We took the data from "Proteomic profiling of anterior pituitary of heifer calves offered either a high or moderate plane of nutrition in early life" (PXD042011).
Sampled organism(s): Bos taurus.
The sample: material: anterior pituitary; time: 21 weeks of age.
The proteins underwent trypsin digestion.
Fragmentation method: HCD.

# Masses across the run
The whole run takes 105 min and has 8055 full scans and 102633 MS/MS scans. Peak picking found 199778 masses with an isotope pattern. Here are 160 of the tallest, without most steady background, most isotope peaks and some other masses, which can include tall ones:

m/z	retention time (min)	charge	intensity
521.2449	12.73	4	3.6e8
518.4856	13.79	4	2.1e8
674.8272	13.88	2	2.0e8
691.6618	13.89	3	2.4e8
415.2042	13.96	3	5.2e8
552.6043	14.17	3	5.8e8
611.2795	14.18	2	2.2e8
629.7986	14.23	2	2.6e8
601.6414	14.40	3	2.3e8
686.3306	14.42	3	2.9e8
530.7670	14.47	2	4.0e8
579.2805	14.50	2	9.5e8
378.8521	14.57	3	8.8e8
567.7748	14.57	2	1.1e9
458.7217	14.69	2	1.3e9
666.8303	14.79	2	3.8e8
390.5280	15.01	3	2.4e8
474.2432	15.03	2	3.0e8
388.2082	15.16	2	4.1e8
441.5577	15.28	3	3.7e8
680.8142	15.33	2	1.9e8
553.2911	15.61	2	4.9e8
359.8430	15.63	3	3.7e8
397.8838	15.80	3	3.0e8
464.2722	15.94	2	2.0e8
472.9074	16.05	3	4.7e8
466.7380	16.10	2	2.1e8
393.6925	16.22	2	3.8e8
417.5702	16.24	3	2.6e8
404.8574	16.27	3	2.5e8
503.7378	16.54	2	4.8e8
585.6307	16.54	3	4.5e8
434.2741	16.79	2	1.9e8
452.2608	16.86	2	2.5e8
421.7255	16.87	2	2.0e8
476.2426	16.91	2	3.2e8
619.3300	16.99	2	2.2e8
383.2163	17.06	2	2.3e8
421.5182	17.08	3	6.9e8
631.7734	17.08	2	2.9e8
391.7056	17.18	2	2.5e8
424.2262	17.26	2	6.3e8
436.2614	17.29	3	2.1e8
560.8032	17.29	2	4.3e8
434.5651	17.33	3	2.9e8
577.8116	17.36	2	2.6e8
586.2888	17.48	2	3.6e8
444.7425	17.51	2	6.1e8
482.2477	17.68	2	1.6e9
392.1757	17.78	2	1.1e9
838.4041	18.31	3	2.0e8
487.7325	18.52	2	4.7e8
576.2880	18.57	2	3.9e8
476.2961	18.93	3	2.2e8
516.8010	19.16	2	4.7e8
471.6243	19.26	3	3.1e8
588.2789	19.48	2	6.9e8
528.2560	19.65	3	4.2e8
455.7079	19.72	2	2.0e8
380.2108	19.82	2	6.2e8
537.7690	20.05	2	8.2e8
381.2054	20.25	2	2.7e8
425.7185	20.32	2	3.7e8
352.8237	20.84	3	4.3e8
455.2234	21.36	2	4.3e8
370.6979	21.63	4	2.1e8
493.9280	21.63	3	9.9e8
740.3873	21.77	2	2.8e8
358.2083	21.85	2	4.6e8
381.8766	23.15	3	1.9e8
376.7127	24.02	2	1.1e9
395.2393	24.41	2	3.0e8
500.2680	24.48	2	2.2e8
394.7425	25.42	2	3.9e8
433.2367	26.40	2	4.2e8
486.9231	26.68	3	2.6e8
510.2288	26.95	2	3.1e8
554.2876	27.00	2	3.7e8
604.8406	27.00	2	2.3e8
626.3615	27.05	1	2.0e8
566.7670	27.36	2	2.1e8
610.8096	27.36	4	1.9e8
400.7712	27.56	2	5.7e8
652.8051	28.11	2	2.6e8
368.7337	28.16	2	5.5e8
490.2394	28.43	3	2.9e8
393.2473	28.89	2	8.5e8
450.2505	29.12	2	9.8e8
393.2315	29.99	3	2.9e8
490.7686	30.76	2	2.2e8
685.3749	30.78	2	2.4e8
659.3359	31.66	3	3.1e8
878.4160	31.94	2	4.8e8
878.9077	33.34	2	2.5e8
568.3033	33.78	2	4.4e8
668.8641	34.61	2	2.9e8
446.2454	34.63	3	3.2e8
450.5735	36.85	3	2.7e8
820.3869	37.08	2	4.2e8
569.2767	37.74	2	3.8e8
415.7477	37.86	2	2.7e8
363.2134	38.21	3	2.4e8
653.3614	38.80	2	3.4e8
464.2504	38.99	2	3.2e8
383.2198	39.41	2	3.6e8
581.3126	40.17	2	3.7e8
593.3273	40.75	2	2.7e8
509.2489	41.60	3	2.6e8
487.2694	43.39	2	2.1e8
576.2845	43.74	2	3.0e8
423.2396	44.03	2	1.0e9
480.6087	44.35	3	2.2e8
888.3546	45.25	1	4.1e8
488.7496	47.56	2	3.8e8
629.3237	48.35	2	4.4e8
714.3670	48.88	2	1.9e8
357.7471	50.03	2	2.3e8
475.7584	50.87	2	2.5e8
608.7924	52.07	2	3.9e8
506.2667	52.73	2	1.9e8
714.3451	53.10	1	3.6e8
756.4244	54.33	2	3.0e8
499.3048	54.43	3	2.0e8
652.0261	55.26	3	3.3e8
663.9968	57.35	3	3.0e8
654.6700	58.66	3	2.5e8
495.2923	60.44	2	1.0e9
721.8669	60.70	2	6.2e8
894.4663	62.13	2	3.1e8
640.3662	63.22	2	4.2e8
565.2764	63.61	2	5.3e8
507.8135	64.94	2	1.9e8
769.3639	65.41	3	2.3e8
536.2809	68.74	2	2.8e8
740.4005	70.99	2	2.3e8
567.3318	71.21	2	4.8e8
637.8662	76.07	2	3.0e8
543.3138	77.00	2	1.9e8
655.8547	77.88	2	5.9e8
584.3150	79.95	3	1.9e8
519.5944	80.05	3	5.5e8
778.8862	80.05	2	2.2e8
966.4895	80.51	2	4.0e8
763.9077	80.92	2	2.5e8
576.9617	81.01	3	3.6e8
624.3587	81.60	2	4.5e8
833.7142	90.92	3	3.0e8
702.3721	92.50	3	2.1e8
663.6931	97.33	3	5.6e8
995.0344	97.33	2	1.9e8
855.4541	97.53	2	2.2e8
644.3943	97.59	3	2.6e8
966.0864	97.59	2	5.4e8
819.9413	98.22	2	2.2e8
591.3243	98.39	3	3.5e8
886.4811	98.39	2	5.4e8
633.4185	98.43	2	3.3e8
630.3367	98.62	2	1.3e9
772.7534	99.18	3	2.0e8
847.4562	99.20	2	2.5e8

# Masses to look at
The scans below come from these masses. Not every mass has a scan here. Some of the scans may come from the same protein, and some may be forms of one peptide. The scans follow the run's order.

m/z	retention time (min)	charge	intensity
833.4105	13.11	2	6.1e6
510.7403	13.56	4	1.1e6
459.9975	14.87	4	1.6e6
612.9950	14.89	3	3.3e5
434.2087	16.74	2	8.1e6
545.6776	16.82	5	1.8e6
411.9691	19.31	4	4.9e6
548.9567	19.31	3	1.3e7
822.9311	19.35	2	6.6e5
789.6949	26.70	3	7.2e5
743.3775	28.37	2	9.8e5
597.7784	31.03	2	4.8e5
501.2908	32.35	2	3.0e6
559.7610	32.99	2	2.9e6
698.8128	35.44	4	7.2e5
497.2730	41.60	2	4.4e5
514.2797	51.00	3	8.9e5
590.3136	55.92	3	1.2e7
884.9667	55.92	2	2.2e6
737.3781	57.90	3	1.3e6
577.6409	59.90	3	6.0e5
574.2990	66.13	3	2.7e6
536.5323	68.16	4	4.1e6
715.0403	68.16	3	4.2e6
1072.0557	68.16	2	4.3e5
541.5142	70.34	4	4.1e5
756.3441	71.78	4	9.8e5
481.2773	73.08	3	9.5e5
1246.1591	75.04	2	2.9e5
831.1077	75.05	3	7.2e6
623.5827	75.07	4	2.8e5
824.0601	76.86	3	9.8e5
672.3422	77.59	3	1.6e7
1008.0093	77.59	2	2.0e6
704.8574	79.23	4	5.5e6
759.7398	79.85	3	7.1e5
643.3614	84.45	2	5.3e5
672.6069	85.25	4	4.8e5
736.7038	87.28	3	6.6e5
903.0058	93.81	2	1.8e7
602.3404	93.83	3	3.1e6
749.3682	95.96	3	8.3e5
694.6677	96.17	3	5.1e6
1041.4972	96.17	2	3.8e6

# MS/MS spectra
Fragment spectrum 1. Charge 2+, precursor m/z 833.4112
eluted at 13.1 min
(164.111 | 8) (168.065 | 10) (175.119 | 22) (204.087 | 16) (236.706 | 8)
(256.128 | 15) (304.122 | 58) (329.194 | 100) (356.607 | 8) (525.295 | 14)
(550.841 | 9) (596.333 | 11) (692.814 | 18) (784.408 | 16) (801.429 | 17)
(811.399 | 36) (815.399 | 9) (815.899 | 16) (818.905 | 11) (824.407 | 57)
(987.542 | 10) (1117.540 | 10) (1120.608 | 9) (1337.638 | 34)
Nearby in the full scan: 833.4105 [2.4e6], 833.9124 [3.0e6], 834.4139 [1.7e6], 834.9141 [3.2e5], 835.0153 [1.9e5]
Candidate: ATTSSSGSSVSTAGRPGR (weak, 60%)
Source protein: Lamin-B2 (LMNB2, F1MJI7), if the peptide is right
Annotated peaks: y1 (175.119), b3-H2O (256.128), y3 (329.194), y5-NH3 (525.295), y6-NH3 (596.333), y8-NH3 (784.408), y8 (801.429), parent-H2O^2+ (824.407), y10 (987.542), b15 (1337.638)

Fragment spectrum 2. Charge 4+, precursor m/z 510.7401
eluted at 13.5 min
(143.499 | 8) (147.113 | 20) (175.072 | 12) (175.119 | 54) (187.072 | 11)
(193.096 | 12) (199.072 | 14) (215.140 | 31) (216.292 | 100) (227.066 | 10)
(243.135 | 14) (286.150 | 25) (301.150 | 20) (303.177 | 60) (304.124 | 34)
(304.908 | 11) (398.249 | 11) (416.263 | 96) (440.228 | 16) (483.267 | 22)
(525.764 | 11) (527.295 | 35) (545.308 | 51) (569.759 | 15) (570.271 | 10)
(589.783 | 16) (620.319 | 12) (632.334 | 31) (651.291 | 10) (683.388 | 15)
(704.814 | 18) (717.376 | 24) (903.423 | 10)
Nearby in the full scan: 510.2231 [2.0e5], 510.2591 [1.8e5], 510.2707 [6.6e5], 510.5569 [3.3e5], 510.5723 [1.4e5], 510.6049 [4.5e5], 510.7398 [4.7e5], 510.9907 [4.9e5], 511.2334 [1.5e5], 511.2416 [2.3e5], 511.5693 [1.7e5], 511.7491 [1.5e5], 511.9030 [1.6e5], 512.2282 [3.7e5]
Candidate: KGDHRAPGTEEDDSELQR (strong, 90%)
Source protein: Nuclear cap-binding protein subunit 3 (NCBP3, E1BM89)
Annotated peaks: y1 (175.119), internal EL-CO (215.140), internal EL (243.135), y2-NH3 (286.150), b3 (301.150), y2 (303.177), y3-H2O (398.249), y3 (416.263), y4-H2O (527.295), y4 (545.308), b11^2+ (589.783), y5 (632.334), b13^2+ (704.814)

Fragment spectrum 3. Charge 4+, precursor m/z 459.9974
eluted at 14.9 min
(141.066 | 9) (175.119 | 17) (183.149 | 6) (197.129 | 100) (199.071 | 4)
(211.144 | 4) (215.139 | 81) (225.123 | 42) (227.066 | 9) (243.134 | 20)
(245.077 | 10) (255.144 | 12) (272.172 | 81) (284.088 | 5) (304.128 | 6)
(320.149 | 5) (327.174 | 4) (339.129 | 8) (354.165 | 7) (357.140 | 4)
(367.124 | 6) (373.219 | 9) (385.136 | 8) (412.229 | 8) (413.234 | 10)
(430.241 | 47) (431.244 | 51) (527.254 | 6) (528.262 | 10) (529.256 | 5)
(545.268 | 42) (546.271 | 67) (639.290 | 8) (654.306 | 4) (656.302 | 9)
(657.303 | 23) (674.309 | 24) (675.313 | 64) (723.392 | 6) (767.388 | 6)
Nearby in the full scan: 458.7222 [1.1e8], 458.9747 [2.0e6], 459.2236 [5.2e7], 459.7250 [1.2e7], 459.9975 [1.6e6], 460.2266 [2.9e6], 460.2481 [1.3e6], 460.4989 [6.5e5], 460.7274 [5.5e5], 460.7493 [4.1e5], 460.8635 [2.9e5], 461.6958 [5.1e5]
Candidate: NRPLANGHPILNNNHR (strong, 90%)
Source protein: Ceramide synthase 2 (CERS2, Q3ZBF8)
Annotated peaks: y1 (175.119), y5 (654.306), b7 (723.392), y6 (767.388)
Probable second peptide in the scan: ELEDGTPR, charge 2, m/z 458.72; its peaks: b2 (243.134), y2 (272.172), y3 (373.219), y4 (430.241), y5 (545.268), y6 (674.309)

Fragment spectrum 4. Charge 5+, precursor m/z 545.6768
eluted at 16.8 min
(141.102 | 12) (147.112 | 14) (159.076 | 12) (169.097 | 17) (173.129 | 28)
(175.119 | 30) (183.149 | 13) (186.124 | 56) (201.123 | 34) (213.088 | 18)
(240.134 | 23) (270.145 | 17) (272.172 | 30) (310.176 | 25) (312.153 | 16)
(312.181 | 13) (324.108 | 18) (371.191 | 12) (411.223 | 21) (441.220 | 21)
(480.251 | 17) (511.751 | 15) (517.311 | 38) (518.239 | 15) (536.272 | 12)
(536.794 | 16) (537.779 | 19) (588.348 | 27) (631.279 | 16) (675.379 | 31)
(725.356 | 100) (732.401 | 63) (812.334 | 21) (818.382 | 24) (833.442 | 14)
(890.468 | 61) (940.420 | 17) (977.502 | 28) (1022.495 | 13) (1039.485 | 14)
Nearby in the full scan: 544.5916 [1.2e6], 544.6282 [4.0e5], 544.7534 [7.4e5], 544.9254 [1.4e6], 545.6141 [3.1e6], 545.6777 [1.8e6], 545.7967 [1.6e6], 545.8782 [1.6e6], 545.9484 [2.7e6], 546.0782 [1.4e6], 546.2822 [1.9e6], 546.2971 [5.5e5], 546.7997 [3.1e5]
Candidate: RS(ph)PVSTRPLPSTSQKPIENQEHR (moderate, 70%)
Source protein: Protein LSM14 homolog A (LSM14A, Q3MHF8), if the peptide is right
Annotated peaks: y1 (175.119), y2 (312.181), b2 (324.108), y3 (441.220), y8^2+ (511.751), b9^2+ (537.779), y12-NH3^2+ (725.356), y8 (1022.495)

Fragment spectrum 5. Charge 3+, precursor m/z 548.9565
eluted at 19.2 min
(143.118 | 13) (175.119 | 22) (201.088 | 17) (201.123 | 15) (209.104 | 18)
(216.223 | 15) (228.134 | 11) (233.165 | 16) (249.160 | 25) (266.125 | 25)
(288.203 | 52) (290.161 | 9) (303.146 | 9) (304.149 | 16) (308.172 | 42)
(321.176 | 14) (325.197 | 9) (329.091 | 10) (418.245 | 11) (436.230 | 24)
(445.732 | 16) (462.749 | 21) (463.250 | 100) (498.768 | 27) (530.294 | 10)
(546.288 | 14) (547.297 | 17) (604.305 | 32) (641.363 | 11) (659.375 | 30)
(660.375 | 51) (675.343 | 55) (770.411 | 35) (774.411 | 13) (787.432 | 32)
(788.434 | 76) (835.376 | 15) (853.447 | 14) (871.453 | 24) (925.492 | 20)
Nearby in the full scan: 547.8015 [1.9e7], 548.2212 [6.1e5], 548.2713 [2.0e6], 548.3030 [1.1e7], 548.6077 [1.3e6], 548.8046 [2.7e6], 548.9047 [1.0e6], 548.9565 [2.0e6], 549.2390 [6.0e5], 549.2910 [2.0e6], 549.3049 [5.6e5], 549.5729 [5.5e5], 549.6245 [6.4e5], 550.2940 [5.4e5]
Candidate: IRELEETVAGERDK (strong, 90%)
Source protein: Lamin-B2 (LMNB2, F1MJI7)
Annotated peaks: internal VAG (228.134), y3 (418.245), b7^2+ (436.230), y5 (604.305), b5 (641.363), y6 (675.343), b6 (770.411), y7 (774.411), b7-H2O (853.447), b7 (871.453)

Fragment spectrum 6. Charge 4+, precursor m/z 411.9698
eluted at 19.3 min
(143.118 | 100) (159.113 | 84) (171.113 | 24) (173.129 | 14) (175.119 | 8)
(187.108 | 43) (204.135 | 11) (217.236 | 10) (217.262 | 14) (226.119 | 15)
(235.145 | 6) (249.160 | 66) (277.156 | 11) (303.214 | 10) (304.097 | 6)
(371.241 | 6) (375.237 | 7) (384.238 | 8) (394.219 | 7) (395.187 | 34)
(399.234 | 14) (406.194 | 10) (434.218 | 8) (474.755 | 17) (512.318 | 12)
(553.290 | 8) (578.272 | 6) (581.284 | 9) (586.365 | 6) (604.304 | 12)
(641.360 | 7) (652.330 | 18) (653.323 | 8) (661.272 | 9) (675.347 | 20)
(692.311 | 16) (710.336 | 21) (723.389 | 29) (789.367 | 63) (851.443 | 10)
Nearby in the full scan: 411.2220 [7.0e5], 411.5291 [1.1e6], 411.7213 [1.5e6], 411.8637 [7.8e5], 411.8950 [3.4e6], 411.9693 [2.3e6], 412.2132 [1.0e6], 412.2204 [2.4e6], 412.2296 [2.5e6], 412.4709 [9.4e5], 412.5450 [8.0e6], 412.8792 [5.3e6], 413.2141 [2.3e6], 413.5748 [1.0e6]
Same neutral mass as scan 5, at another charge and at about the same time. Shared peaks include scan 5's b5, y5 and y6.
Candidate: IRELEETVAGERDK (strong, 90%)
Source protein: Lamin-B2 (LMNB2, F1MJI7)
Annotated peaks: a3 (371.241), b3 (399.234), b4 (512.318), y5 (604.304), b5 (641.360), y6 (675.347)

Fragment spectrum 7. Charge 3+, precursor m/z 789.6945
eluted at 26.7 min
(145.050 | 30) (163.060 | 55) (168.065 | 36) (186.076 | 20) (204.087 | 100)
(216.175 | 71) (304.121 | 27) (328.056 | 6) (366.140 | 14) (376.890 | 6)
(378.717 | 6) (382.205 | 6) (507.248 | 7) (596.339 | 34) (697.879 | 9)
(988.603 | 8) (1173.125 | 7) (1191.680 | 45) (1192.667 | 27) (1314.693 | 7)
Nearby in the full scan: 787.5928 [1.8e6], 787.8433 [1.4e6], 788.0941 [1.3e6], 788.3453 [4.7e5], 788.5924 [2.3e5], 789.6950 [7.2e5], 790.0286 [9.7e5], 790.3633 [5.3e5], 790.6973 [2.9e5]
Candidate: unidentified

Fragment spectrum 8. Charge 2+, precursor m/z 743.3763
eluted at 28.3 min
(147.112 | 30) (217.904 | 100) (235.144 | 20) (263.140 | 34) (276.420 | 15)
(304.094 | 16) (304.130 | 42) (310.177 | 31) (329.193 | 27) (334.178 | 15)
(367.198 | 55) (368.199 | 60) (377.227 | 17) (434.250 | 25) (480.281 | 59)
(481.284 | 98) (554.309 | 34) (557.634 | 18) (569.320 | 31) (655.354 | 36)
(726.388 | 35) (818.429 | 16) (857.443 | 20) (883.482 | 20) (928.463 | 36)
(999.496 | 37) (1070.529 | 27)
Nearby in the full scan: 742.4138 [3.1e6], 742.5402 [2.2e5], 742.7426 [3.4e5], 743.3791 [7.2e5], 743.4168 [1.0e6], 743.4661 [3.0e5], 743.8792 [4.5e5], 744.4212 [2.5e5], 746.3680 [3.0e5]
Candidate: TTAAAAAAMATPQPGR (very strong, 99%)
Source protein: Lamin-B2 (LMNB2, F1MJI7)
Annotated peaks: internal MAT (304.130), y3 (329.193), y5 (554.309), y6 (655.354), y7 (726.388), y8 (857.443), y9 (928.463), y10 (999.496), y11 (1070.529)

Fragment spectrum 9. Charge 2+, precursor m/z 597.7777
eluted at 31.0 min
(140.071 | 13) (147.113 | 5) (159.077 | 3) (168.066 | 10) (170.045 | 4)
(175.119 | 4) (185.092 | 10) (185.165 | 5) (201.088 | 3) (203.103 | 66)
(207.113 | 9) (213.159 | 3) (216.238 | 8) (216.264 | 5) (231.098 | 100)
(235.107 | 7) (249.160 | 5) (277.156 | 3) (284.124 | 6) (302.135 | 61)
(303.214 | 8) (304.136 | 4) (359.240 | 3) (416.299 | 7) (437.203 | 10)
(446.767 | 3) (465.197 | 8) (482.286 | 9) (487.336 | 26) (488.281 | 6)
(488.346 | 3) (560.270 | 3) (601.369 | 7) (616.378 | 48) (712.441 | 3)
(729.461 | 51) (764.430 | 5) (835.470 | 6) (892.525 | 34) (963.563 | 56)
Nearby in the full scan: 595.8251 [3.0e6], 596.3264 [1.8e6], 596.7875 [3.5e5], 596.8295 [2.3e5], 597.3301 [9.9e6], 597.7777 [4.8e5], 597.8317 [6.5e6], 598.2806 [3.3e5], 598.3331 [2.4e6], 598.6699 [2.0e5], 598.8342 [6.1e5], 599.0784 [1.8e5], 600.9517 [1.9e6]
Candidate: unknown
Several fragments fit a peptide of similar m/z: TEAYLEAIRK, charge 2, m/z 597.33; its peaks: y1 (147.113), b2 (231.098), b3 (302.135), y2 (303.214), y3 (416.299), b4 (465.197), y4 (487.336), y5 (616.378), y6 (729.461), y7 (892.525), y8 (963.563)

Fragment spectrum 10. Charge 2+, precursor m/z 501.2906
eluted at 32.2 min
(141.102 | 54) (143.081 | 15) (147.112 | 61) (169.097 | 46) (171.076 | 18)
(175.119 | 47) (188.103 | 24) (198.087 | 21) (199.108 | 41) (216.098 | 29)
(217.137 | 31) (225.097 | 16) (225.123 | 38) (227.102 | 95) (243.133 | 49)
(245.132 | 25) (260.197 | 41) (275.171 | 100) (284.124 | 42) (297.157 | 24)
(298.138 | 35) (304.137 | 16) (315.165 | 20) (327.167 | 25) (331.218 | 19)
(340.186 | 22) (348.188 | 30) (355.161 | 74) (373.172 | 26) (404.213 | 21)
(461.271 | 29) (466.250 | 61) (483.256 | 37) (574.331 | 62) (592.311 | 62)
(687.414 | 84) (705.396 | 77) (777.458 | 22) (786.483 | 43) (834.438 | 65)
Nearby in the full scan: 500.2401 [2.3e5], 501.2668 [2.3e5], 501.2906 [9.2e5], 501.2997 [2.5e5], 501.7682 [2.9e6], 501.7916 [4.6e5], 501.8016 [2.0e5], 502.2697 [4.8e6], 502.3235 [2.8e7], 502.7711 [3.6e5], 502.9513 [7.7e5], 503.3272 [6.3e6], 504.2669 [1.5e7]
Candidate: NTVLSAQLR (very strong, 99%)
Source protein: Glutamine--tRNA ligase (QARS1, Q3MHH4)
Annotated peaks: y1 (175.119), a2 (188.103), b2-H2O (198.087), b2 (216.098), b3-H2O (297.157), b3-NH3 (298.138), b3 (315.165), y5 (574.331), y6 (687.414), y7 (786.483)
Probable second peptide in the scan: APEIMLNSK, charge 2, m/z 501.77; its peaks: y1 (147.112), b2 (169.097), y3 (348.188), y4 (461.271), y5 (592.311), y6 (705.396), y7 (834.438)

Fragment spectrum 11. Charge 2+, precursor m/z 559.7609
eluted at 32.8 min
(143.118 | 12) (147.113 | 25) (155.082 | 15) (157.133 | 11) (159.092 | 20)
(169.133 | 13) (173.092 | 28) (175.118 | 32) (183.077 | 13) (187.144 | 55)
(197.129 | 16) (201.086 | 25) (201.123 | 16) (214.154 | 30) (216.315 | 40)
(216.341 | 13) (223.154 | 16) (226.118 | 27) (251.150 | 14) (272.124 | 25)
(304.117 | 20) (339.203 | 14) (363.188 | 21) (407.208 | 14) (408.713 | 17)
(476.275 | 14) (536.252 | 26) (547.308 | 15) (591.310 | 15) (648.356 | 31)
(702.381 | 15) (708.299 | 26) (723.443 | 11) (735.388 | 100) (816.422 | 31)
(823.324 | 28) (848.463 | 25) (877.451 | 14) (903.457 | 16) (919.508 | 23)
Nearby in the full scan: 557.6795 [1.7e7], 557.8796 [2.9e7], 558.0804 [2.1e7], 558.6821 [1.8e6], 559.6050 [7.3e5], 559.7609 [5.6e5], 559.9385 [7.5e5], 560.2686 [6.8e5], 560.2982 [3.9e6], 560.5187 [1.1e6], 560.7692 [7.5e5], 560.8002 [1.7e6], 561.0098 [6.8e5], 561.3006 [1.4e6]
Candidate: (ac)-MEPQESSIR (strong, 90%)
Source protein: Small integral membrane protein 1 (SMIM1, G3N2Z1)
Annotated peaks: y1 (175.118), y7^2+ (408.713), y5 (591.310), y7 (816.422)
Probable second peptide in the scan: EAALSTALSEK, charge 2, m/z 560.30; its peaks: y1 (147.113), b2 (201.086), b3 (272.124), y3 (363.188), y4 (476.275), y5 (547.308), y6 (648.356), y7 (735.388), y9 (919.508)

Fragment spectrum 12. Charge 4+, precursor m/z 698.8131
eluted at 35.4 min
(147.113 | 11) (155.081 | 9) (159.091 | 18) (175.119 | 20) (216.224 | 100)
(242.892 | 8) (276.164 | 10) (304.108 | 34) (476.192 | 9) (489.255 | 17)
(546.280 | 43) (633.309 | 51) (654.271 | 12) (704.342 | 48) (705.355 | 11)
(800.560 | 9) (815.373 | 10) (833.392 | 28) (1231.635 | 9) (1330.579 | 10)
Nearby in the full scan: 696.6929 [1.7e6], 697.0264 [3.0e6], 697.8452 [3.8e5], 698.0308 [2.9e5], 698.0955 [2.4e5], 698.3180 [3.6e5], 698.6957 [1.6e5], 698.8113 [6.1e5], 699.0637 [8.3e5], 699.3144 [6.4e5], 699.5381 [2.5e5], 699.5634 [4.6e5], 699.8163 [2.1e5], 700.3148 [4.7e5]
Candidate: WENSHPDEVHVASGPSTEEASGWQR (strong, 90%)
Source protein: Small integral membrane protein 1 (SMIM1, G3N2Z1)
Annotated peaks: internal GP (155.081), immonium W (159.091), y1 (175.119), y3 (489.255), y4 (546.280), y5 (633.309), b5 (654.271), y6 (704.342), y7-H2O (815.373), y7 (833.392), b11 (1330.579)

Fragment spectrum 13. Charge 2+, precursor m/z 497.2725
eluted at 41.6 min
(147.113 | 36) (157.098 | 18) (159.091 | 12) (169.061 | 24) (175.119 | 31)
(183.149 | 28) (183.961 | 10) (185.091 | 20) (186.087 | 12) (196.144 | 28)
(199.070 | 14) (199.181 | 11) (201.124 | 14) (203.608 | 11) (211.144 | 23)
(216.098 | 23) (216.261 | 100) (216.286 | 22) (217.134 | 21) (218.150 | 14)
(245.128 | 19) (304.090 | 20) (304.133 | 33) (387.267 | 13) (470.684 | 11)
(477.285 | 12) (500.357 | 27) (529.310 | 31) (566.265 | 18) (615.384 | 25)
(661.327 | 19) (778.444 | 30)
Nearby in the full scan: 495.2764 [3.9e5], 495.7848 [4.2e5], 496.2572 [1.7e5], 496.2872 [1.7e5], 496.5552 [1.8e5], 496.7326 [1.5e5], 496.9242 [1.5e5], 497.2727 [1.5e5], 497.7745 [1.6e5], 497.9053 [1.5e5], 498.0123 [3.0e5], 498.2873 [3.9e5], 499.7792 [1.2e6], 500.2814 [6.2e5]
Candidate: TNYDIVIR (very strong, 99%)
Source protein: Pumilio homolog 3 (PUM3, A0AAA9TAH2)
Annotated peaks: y1 (175.119), b2-NH3 (199.070), b2 (216.098), y4 (500.357), y5 (615.384), y6 (778.444)

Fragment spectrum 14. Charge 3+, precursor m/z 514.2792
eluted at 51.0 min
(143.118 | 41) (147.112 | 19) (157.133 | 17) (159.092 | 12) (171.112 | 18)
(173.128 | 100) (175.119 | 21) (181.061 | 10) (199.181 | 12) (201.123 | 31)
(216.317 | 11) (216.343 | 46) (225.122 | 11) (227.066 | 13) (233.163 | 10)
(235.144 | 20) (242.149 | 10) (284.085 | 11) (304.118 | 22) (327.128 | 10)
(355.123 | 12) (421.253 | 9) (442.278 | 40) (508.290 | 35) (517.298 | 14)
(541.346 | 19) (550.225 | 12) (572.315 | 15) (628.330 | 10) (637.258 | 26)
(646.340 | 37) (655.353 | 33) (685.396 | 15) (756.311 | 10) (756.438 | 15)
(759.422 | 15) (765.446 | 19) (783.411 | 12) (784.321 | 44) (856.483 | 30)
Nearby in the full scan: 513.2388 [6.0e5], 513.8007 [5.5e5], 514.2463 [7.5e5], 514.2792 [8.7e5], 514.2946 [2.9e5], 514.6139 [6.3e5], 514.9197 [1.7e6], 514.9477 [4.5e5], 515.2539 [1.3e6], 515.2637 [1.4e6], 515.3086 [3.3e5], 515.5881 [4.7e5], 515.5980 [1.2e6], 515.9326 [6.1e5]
Candidate: SIINGNWAIDRPGK (strong, 90%)
Source protein: Thrombospondin type 1 domain containing 4 (THSD4, A0AAA9TWY4)
Annotated peaks: y1 (147.112), immonium W (159.092), a2 (173.128), b2 (201.123), y5 (572.315), y6 (685.396), y7 (756.438)

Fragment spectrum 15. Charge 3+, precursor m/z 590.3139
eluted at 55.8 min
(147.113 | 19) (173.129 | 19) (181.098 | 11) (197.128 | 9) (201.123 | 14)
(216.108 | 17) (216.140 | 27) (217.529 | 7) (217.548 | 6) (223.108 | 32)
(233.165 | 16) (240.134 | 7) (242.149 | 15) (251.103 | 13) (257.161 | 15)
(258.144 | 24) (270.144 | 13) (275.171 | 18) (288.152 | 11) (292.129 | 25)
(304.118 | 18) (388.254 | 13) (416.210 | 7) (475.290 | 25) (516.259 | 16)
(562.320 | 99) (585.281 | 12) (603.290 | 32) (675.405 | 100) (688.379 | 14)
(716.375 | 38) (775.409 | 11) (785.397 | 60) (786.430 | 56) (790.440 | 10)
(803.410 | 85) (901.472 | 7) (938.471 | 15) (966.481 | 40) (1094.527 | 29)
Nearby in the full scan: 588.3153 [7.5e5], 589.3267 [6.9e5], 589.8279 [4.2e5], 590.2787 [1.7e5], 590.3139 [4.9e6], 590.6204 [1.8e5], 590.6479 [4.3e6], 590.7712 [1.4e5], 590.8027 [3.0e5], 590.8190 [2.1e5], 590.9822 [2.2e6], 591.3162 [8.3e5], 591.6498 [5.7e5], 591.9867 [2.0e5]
Candidate: MRVESLSYQLSSLQK (very strong, 99%)
Source protein: Lamin-B2 (LMNB2, F1MJI7)
Annotated peaks: y1 (147.113), internal SL-CO (173.129), internal SL (201.123), internal SY-CO (223.108), internal QL (242.149), internal SY (251.103), y2-H2O (257.161), y2-NH3 (258.144), y2 (275.171), b2 (288.152), internal YQ (292.129), y3 (388.254), y4 (475.290), b4 (516.259), y5 (562.320), b5-H2O (585.281), b5 (603.290), y6 (675.405), a6 (688.379), b6 (716.375), a7 (775.409), b7-H2O (785.397), y7-NH3 (786.430), b7 (803.410), a8 (938.471), b8 (966.481), b9 (1094.527)

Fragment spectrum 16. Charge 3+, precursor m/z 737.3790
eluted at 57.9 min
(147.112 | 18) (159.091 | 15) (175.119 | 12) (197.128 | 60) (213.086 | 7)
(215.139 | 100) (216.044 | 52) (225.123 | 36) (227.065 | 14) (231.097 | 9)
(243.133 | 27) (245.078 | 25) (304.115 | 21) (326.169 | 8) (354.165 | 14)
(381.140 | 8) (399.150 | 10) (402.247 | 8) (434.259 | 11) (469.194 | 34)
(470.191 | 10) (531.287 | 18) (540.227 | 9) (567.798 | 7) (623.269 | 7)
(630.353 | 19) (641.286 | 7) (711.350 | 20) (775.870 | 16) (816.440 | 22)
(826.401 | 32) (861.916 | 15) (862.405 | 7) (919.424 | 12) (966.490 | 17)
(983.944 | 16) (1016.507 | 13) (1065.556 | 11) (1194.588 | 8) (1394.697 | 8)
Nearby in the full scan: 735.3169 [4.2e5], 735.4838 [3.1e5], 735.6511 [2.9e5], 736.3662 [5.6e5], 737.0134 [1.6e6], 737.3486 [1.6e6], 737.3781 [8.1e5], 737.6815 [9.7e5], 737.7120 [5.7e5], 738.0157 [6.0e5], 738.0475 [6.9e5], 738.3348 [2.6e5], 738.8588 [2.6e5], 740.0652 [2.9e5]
Candidate: LQVRPAEGDVEAEWVEVQR (strong, 90%)
Source protein: D-aminoacyl-tRNA deacylase 2 (DTD2, A0AAA9SKL6)
Annotated peaks: immonium W (159.091), y1 (175.119), b2-NH3 (225.123), y3 (402.247), y4 (531.287), y5 (630.353), y6 (816.440), b9 (966.490), y8 (1016.507), b10 (1065.556), b11 (1194.588), b13 (1394.697)

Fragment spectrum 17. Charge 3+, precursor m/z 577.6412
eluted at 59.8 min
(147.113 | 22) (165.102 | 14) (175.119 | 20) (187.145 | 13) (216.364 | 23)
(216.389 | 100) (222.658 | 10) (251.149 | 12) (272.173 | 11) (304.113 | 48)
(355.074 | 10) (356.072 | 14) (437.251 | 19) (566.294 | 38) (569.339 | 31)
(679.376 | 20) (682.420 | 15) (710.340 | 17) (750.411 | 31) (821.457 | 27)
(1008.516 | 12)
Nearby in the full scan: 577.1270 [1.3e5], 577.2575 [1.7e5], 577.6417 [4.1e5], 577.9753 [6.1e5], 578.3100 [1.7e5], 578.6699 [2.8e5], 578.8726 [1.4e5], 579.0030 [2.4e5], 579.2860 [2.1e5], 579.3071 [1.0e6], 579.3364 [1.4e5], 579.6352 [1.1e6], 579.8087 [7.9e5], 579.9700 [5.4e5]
Candidate: IHTETQLSAALEYVR (very strong, 99%)
Source protein: Glutamine--tRNA ligase (QARS1, Q3MHH4)
Annotated peaks: y1 (175.119), b2 (251.149), y3 (437.251), y4 (566.294), y5 (679.376), b6 (710.340), y6 (750.411), y7 (821.457)

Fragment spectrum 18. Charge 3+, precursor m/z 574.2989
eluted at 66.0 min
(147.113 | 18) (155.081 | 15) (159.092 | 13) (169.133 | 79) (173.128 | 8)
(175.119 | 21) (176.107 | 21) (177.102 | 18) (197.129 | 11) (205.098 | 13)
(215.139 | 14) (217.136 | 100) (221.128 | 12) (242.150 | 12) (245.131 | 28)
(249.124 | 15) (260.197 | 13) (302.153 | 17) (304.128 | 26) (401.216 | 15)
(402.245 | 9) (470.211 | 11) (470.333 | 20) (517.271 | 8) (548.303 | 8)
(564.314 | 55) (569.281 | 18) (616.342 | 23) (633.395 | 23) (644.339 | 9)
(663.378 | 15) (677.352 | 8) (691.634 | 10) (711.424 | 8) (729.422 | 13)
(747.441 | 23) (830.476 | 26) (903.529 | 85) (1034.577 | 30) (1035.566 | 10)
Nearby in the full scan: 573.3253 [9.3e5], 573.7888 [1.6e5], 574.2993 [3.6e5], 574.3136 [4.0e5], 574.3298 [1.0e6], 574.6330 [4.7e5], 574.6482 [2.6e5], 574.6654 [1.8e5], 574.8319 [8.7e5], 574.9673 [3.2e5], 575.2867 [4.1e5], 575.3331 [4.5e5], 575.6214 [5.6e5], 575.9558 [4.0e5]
Candidate: GFHQVPFGSTVFIER (strong, 90%)
Source protein: Glutamine--tRNA ligase (QARS1, Q3MHH4)
Annotated peaks: y1 (175.119), a2 (177.102), b2 (205.098), b4 (470.211), y4 (564.314), b5 (569.281), y5 (663.378)
Probable second peptide in the scan: GFITIVDVQR, charge 2, m/z 574.33; its peaks: y3 (402.245), y4 (517.271), y5 (616.342), y6 (729.422), y7 (830.476)

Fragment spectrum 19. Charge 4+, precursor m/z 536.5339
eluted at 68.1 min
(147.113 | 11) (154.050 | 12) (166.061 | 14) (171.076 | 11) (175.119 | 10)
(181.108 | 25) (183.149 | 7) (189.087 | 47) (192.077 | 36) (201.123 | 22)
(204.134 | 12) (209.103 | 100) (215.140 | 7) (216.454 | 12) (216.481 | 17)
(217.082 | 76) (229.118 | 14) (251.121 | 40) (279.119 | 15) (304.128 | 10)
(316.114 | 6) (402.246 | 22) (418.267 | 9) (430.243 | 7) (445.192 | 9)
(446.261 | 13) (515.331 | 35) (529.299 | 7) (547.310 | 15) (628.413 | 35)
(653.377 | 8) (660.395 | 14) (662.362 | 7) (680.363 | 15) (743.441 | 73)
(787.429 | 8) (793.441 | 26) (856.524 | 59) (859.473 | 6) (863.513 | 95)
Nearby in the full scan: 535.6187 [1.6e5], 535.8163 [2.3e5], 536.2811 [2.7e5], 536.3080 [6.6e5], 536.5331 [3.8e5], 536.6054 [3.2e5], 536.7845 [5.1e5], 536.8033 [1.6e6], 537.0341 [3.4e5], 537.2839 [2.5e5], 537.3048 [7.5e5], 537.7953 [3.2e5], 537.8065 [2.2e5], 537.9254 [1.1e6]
Candidate: KVC(cam)INSEHSVDTLLETLGK (strong, 90%)
Source protein: Copper transport protein ATOX1 (ATOX1, Q3T0E0)
Annotated peaks: y1 (147.113), y4-NH3^2+ (201.123), y2 (204.134), y4 (418.267), y5-H2O (529.299), y5 (547.310), y6 (660.395)

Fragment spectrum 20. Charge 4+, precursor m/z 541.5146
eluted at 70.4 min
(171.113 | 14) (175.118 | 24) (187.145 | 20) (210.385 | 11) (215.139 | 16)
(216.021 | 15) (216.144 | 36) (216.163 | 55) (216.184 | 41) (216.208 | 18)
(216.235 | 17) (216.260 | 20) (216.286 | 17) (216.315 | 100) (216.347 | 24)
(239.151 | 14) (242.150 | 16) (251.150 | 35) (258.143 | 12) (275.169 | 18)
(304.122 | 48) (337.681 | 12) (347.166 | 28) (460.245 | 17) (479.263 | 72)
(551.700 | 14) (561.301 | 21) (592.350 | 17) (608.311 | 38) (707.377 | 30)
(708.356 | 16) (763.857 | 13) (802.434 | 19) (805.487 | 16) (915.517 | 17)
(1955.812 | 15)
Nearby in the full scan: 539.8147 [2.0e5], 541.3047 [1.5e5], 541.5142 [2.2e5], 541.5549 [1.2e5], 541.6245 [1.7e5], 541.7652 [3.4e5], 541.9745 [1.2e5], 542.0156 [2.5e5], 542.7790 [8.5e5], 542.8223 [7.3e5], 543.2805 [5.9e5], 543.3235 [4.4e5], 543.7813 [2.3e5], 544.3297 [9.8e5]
Candidate: IHC(cam)LEGTHEFFEAIGFQK (strong, 90%)
Source protein: UBX domain-containing protein 6 (UBXN6, Q2KIJ6)
Annotated peaks: internal AIG (242.150), b2 (251.150), y2-NH3 (258.143), y2 (275.169), y4 (479.263), y5 (592.350), y10^2+ (608.311)

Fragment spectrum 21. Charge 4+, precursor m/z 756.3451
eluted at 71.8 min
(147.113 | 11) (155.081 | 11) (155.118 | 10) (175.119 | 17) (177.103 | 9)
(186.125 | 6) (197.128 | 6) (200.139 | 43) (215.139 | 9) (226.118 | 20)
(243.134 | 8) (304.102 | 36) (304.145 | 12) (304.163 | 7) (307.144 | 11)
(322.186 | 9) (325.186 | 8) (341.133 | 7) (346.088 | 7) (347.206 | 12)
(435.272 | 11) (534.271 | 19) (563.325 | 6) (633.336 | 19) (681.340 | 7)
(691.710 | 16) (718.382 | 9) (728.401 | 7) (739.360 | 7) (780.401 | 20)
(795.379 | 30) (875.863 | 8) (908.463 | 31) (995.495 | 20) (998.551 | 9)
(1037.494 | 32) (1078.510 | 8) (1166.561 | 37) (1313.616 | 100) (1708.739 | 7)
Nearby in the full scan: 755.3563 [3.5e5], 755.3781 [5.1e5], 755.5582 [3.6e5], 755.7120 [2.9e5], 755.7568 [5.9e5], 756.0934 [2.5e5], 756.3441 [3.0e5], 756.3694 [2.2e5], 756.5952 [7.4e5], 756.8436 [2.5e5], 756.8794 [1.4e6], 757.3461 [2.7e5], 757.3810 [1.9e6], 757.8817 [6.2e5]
Candidate: SMQYHC(cam)NSGKEEGLELYSQFVNLC(cam)K via the M+1 peak (strong, 90%)
Source protein: D-aminoacyl-tRNA deacylase 2 (DTD2, A0AAA9SKL6)
Annotated peaks: y1 (147.113), y2 (307.144), y4 (534.271), y5 (633.336), y6 (780.401), b15^2+ (875.863), y7 (908.463), y8 (995.495)

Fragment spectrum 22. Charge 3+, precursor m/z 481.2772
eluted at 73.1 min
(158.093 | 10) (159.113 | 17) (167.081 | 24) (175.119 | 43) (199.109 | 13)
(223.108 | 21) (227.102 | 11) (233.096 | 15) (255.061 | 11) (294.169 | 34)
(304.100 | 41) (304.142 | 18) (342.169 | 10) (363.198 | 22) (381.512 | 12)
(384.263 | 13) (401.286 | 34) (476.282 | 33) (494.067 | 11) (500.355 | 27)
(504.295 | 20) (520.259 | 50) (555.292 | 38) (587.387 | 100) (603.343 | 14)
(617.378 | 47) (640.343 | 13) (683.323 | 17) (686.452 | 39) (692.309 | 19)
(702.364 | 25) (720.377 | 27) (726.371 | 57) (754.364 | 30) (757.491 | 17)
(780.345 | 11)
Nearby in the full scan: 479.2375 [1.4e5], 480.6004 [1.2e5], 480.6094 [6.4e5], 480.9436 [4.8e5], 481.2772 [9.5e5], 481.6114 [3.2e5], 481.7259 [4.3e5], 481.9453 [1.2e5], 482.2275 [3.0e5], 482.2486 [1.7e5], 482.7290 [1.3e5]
Candidate: RLSFLVSYITSR (very strong, 99%)
Source protein: Glutamine--tRNA ligase (QARS1, Q3MHH4)
Annotated peaks: y1-NH3 (158.093), y1 (175.119), y3 (363.198), y4 (476.282), b4 (504.295), b5 (617.378), y6 (726.371)
Probable second peptide in the scan: RHPEYAVSVLLR, charge 3, m/z 480.61; its peaks: b2 (294.169), y3 (401.286), y4 (500.355), b4 (520.259), y5 (587.387), b5 (683.323), y6 (686.452), b6 (754.364), y7 (757.491)

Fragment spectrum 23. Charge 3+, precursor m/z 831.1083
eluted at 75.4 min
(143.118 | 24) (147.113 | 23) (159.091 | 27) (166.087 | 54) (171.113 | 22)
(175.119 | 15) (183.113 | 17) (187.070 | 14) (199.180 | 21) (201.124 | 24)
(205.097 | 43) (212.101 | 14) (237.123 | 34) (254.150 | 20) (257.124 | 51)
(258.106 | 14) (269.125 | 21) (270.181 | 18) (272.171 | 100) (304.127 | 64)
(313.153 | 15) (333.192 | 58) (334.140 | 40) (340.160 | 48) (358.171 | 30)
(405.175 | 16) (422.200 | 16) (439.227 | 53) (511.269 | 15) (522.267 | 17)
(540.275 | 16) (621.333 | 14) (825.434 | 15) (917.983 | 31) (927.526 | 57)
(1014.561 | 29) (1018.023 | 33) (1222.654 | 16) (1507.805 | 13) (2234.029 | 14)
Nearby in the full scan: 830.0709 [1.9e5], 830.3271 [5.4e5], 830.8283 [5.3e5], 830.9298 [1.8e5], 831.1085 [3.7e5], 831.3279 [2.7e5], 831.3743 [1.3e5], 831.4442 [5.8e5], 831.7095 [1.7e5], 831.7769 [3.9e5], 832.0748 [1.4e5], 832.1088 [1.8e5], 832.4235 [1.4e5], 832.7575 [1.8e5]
Candidate: AGQTVTVWAAGAGVAHSPPSTLVWK (strong, 90%)
Source protein: Lamin-B2 (LMNB2, F1MJI7)
Annotated peaks: internal VA-CO (143.118), y1 (147.113), immonium W (159.091), internal VA (171.113), internal TV-H2O (183.113), internal TV (201.124), b3 (257.124), y2 (333.192), b4-H2O (340.160), b4 (358.171), b5-H2O (439.227), b6-H2O (540.275), parent-NH3^3+ (825.434), y18^2+ (917.983), y8 (927.526), y9 (1014.561), y11 (1222.654)

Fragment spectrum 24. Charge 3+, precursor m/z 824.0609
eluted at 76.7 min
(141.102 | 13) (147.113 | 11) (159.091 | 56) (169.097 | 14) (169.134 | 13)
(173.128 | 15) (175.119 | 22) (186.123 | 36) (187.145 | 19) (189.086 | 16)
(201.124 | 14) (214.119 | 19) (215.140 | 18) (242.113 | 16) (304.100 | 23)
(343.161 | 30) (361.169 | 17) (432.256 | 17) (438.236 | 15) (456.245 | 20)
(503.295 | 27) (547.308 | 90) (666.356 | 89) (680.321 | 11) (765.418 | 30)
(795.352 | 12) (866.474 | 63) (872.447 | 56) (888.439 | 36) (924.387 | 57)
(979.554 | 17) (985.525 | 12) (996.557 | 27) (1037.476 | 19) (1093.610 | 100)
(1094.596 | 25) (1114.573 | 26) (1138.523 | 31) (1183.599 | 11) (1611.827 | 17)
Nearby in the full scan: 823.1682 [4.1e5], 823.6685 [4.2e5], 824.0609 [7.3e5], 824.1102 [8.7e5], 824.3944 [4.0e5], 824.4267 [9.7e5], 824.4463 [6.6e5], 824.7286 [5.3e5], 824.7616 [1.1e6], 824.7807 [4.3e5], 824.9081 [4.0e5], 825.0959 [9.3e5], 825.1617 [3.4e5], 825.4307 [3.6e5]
Candidate: RSVVDSLDIESMTIEDEYSGPK (strong, 90%)
Source protein: Serine/threonine-protein phosphatase (PPP5C, F1N719)
Annotated peaks: y1 (147.113), internal SGP (242.113), y6 (680.321), y7 (795.352), b8 (872.447), y8 (924.387), b9 (985.525), y9 (1037.476), b10 (1114.573), y10 (1138.523), b11-H2O (1183.599)
Probable second peptide in the scan: STATISGLKPGVDYTITVYAVTGR, charge 3, m/z 824.11; its peaks: y1 (175.119), b2 (189.086), b4 (361.169), y4 (432.256), y5 (503.295), y6 (666.356), y7 (765.418), y8 (866.474), y9 (979.554), y15 (1611.827)

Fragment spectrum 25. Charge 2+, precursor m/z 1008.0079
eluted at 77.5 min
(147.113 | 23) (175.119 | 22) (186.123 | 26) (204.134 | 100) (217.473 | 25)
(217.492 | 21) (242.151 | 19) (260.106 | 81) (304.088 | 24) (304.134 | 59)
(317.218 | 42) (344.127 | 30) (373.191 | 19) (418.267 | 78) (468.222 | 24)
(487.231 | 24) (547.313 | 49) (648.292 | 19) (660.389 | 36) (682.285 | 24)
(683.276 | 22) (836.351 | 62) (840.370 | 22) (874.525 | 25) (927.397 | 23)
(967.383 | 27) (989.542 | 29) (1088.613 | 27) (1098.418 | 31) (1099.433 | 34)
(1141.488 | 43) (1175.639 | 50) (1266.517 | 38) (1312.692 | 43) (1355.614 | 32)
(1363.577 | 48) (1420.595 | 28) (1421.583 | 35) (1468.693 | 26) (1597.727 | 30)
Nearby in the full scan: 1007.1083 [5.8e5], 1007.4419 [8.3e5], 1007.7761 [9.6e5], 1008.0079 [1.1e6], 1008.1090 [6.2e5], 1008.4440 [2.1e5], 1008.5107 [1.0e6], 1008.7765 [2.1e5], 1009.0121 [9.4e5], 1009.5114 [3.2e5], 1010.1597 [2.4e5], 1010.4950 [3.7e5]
Relative to scan 19, this peptide measures about 128.11 Da lighter. The peaks in common include scan 19's y1, y2, y4, y5 and y6.
Candidate: VC(cam)INSEHSVDTLLETLGK (very strong, 99%)
Source protein: Copper transport protein ATOX1 (ATOX1, Q3T0E0)
Annotated peaks: y1 (147.113), y2-H2O (186.123), y2 (204.134), b2 (260.106), y3 (317.218), b3 (373.191), y4 (418.267), b4 (487.231), y5 (547.313), y6 (660.389), b7 (840.370), y8 (874.525), b8 (927.397), y9 (989.542), y10 (1088.613), b10 (1141.488), y11 (1175.639), y12 (1312.692), b12 (1355.614), b13 (1468.693), b14 (1597.727)
Probable second peptide in the scan: GAINMGDAFSPAPAGNQGPPAMMGMNMNNR, charge 3, m/z 1007.11; its peaks: y1 (175.119), b3 (242.151), y7 (836.351), y8 (967.383), y11 (1266.517), y12 (1363.577), y13 (1420.595)

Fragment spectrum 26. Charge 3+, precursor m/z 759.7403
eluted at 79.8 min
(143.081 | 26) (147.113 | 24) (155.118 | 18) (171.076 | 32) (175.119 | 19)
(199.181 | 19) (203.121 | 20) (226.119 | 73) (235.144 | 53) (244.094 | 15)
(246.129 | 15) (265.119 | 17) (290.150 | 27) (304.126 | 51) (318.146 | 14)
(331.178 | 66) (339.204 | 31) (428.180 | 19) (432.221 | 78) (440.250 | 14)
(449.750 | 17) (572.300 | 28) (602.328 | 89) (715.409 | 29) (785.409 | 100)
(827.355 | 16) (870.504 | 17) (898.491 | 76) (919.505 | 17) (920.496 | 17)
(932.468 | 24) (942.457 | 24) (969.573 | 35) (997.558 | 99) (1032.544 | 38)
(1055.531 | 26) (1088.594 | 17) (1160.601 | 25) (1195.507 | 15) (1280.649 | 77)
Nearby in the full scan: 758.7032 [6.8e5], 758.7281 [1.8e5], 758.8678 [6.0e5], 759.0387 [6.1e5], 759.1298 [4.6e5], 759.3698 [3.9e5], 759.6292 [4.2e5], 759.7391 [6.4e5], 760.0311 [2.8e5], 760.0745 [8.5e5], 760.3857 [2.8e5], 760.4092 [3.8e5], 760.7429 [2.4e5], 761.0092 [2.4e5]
Candidate: RLAAC(cam)VNLVPQITSIYEW(ox)K (very weak, 35%)
Source protein: Protein CutA (CUTA, F1N5T0), if the peptide is right
Annotated peaks: y1 (147.113), y2-H2O (331.178), internal PQI (339.204), internal PQIT (440.250), b8^2+ (449.750), b5 (572.300), b7 (785.409), b8 (898.491), y7 (942.457), b9 (997.558), y8 (1055.531), y10 (1280.649)

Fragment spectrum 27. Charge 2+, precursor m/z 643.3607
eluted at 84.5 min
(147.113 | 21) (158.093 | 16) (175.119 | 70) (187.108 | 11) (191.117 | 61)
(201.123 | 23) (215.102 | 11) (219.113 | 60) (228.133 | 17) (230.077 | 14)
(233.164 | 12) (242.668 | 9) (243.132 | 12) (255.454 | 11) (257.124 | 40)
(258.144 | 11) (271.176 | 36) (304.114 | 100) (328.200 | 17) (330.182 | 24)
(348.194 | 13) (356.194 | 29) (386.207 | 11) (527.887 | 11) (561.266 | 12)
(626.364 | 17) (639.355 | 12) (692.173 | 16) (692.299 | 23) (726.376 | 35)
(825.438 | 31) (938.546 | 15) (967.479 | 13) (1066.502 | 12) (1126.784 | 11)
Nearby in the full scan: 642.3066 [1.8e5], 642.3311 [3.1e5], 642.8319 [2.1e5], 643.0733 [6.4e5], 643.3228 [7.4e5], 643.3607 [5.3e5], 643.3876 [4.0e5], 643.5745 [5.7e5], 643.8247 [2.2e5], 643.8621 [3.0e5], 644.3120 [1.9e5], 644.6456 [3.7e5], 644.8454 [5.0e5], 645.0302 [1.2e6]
Relative to scan 22, the neutral mass is about 156.10 Da lighter. Shared peaks include that scan's y1 and y6. Moved by the same mass: scan 22's b4 to 348.194 (b3 here).
Candidate: LSFLVSYITSR (very strong, 99%)
Source protein: Glutamine--tRNA ligase (QARS1, Q3MHH4)
Annotated peaks: y1-NH3 (158.093), y1 (175.119), b2 (201.123), b3-H2O (330.182), b3 (348.194), y5 (639.355), y6 (726.376), y7 (825.438), y8 (938.546)

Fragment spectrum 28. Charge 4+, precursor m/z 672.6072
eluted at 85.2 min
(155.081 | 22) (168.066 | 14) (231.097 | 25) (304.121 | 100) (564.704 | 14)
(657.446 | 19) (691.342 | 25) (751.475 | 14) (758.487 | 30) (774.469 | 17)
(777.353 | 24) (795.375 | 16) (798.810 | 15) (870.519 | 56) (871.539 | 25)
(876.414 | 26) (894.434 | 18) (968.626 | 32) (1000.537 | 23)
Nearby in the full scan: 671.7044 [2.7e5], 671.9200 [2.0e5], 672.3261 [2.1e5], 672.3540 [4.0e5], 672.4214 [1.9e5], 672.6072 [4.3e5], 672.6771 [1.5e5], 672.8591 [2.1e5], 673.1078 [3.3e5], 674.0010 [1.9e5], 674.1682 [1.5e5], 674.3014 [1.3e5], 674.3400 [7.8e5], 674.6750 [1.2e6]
Candidate: EEGSAHLAVPGVYFTC(cam)PLTGAILRK via the M+1 peak (weak, 60%)
Source protein: UBX domain-containing protein 6 (UBXN6, Q2KIJ6), if the peptide is right
Annotated peaks: a2 (231.097), y6 (657.446), y7 (758.487), b8-H2O (777.353), b8 (795.375), b9-H2O (876.414), b9 (894.434), y9 (968.626)

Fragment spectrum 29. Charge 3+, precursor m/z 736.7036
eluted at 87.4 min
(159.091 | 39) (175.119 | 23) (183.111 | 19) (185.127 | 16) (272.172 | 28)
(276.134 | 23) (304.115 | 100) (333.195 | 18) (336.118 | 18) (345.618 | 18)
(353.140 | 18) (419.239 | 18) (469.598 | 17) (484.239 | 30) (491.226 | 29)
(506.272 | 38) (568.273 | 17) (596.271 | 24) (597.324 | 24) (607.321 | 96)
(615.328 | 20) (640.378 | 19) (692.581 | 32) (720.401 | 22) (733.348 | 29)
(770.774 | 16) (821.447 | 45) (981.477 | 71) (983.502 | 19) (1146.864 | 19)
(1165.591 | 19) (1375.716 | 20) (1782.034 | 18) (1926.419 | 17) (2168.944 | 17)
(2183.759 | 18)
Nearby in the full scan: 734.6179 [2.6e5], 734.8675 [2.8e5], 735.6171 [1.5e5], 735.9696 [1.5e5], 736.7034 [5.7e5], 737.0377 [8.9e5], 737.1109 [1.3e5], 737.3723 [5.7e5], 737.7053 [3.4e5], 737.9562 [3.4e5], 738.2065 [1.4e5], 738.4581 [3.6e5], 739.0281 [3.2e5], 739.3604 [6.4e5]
Candidate: EATSLLGENQALC(cam)TITSFPR (very strong, 99%)
Source protein: a variant or close relative of Glutamate--cysteine ligase (GCLC, A0A3Q1MN33)
Annotated peaks: y1 (175.119), internal AL (185.127), y2 (272.172), y3 (419.239), b5-H2O (484.239), y4 (506.272), b6-H2O (597.324), y5 (607.321), b6 (615.328), y6 (720.401), y7 (821.447), y8 (981.477), y10 (1165.591)

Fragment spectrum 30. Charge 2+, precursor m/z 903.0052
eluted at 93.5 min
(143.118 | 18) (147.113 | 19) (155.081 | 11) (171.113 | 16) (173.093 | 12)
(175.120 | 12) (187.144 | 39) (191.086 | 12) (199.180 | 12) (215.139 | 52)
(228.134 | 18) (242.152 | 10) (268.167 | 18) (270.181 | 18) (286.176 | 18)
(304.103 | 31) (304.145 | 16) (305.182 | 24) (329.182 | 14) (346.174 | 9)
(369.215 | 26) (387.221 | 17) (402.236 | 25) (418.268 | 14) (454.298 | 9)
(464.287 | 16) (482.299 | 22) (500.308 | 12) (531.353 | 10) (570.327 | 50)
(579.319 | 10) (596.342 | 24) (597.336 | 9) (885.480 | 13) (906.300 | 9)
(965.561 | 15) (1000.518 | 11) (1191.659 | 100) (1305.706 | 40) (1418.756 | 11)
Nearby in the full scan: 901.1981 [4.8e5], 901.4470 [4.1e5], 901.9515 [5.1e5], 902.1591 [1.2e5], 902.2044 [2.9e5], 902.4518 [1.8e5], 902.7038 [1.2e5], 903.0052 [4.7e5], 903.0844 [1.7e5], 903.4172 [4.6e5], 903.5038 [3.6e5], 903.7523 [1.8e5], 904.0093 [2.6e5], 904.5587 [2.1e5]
Candidate: TLATLNPESSLFIIASK (very strong, 99%)
Source protein: Glucose-6-phosphate isomerase (GPI, Q3ZBD7)
Annotated peaks: y1 (147.113), internal AT-H2O (155.081), internal AT (173.093), a2 (187.144), b2 (215.139), internal LN (228.134), b3-H2O (268.167), b3 (286.176), y3 (305.182), internal TLN (329.182), b4-H2O (369.215), b4 (387.221), y4 (418.268), b5-H2O (482.299), b5 (500.308), y5 (531.353), y11^2+ (596.342), b6-NH3 (597.336), y9 (965.561), y11 (1191.659), y12 (1305.706)

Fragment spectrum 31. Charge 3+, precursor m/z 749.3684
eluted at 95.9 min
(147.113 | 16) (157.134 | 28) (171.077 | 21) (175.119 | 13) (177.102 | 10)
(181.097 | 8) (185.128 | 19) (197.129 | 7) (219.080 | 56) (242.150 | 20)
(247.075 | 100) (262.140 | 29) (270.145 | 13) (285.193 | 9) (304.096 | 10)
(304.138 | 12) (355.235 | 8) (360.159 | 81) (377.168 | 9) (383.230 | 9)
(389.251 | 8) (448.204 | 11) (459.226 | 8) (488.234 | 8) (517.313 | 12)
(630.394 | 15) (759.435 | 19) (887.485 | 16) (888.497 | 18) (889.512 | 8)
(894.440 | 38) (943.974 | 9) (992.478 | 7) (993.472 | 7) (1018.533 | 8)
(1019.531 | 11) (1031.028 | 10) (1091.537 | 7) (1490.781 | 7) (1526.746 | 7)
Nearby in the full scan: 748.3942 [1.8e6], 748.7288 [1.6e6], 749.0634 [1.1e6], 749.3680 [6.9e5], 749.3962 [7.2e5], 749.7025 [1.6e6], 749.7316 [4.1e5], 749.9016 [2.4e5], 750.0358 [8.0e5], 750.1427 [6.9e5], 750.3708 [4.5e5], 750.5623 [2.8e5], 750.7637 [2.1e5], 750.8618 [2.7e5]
Candidate: DMLVPTAIWSGGRDWLADDK (strong, 90%)
Source protein: Lipase (LIPA, A6H713)
Annotated peaks: y1 (147.113), internal AI-CO (157.134), internal AI (185.128), internal VP (197.129), a2 (219.080), b2 (247.075), y2 (262.140), internal PTA (270.145), b3 (360.159), y3 (377.168), internal PTAI (383.230), y4 (448.204), b4 (459.226), y16^2+ (894.440), y17^2+ (943.974)

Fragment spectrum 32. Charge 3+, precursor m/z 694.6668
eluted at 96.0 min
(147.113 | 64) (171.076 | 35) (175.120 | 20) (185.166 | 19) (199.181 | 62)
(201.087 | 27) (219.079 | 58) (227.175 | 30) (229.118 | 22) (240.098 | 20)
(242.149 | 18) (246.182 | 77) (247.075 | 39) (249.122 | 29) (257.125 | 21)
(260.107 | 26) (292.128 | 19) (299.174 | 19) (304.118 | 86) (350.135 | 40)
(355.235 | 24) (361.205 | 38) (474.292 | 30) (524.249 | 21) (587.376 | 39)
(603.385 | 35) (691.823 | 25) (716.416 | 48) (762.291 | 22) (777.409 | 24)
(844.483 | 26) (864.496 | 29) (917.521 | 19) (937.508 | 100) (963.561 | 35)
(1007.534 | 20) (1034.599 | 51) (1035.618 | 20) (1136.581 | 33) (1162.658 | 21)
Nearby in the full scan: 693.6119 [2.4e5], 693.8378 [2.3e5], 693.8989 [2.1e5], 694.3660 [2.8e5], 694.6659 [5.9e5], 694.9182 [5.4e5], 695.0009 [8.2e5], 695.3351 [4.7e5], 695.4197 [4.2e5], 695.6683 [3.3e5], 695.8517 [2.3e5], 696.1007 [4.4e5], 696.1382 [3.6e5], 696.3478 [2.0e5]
Candidate: DMMQQQLAEYQELLDVK (very strong, 99%)
Source protein: Lamin-B2 (LMNB2, F1MJI7)
Annotated peaks: y1 (147.113), a2 (219.079), y2 (246.182), b2 (247.075), y3 (361.205), y4 (474.292), y5 (587.376), y6 (716.416), b6 (762.291), y7 (844.483), y8 (1007.534), y9 (1136.581)

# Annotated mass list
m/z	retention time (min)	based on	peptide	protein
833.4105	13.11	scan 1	ATTSSSGSSVSTAGRPGR (uncertain)	LMNB2, if the peptide is right
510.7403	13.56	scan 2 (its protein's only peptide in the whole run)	KGDHRAPGTEEDDSELQR	NCBP3 (rests on one peptide)
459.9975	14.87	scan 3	NRPLANGHPILNNNHR	CERS2
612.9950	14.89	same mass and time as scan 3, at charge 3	NRPLANGHPILNNNHR	CERS2
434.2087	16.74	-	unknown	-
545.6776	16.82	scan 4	RS(ph)PVSTRPLPSTSQKPIENQEHR (uncertain)	LSM14A, if the peptide is right
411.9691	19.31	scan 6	IRELEETVAGERDK	LMNB2
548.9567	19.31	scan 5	IRELEETVAGERDK	LMNB2
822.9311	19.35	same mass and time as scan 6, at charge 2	IRELEETVAGERDK	LMNB2
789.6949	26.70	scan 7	unknown	-
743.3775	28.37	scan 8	TTAAAAAAMATPQPGR	LMNB2
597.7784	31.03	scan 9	unknown	-
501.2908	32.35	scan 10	NTVLSAQLR	QARS1
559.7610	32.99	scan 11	(ac)-MEPQESSIR	SMIM1
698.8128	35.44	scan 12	WENSHPDEVHVASGPSTEEASGWQR	SMIM1
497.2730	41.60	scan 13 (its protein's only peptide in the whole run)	TNYDIVIR	PUM3 (rests on one peptide)
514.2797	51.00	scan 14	SIINGNWAIDRPGK	THSD4
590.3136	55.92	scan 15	MRVESLSYQLSSLQK	LMNB2
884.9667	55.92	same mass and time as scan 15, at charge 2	MRVESLSYQLSSLQK	LMNB2
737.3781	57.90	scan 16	LQVRPAEGDVEAEWVEVQR	DTD2
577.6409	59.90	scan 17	IHTETQLSAALEYVR	QARS1
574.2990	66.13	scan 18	GFHQVPFGSTVFIER	QARS1
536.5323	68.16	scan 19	KVC(cam)INSEHSVDTLLETLGK	ATOX1
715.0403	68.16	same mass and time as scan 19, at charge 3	KVC(cam)INSEHSVDTLLETLGK	ATOX1
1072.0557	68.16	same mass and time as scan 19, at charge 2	KVC(cam)INSEHSVDTLLETLGK	ATOX1
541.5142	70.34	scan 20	IHC(cam)LEGTHEFFEAIGFQK	UBXN6
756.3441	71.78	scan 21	SMQYHC(cam)NSGKEEGLELYSQFVNLC(cam)K via the M+1 peak	DTD2
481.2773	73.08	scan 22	RLSFLVSYITSR	QARS1
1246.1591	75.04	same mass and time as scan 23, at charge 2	AGQTVTVWAAGAGVAHSPPSTLVWK	LMNB2
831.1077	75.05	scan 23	AGQTVTVWAAGAGVAHSPPSTLVWK	LMNB2
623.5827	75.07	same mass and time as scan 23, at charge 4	AGQTVTVWAAGAGVAHSPPSTLVWK	LMNB2
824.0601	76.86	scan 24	RSVVDSLDIESMTIEDEYSGPK	PPP5C
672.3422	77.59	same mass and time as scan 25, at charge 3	VC(cam)INSEHSVDTLLETLGK	ATOX1
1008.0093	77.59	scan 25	VC(cam)INSEHSVDTLLETLGK	ATOX1
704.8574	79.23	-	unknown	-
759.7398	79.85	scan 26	RLAAC(cam)VNLVPQITSIYEW(ox)K (only a guess)	CUTA, if the peptide is right
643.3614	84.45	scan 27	LSFLVSYITSR	QARS1
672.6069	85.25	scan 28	EEGSAHLAVPGVYFTC(cam)PLTGAILRK via the M+1 peak (uncertain)	UBXN6, if the peptide is right
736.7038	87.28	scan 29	EATSLLGENQALC(cam)TITSFPR	a variant or close relative of GCLC
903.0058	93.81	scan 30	TLATLNPESSLFIIASK	GPI
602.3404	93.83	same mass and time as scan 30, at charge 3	TLATLNPESSLFIIASK	GPI
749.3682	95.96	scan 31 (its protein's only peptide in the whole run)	DMLVPTAIWSGGRDWLADDK	LIPA (rests on one peptide)
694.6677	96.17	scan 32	DMMQQQLAEYQELLDVK	LMNB2
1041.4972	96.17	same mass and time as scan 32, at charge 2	DMMQQQLAEYQELLDVK	LMNB2

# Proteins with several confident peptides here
- Scans 5, 6, 8, 15, 23 and 32: 5 peptides of Lamin-B2 (LMNB2, F1MJI7). These scans cover residues 17-32, 316-330, 339-352, 369-385 and 532-556 of its 628 residues. Scan 1 may belong here too.
- Scans 10, 17, 18, 22 and 27: 5 peptides of Glutamine--tRNA ligase (QARS1, Q3MHH4). These scans cover residues 26-34, 68-79, 81-95 and 602-616 of its 775 residues.
- Scans 11 and 12: 2 peptides of Small integral membrane protein 1 (SMIM1, G3N2Z1). These scans cover residues 2-10 and 14-38 of its 79 residues.
- Scans 16 and 21: 2 peptides of D-aminoacyl-tRNA deacylase 2 (DTD2, A0AAA9SKL6). These scans cover residues 22-40 and 103-127 of its 168 residues.
- Scans 19 and 25: 2 peptides of Copper transport protein ATOX1 (ATOX1, Q3T0E0). These scans cover residues 39-57 of its 68 residues.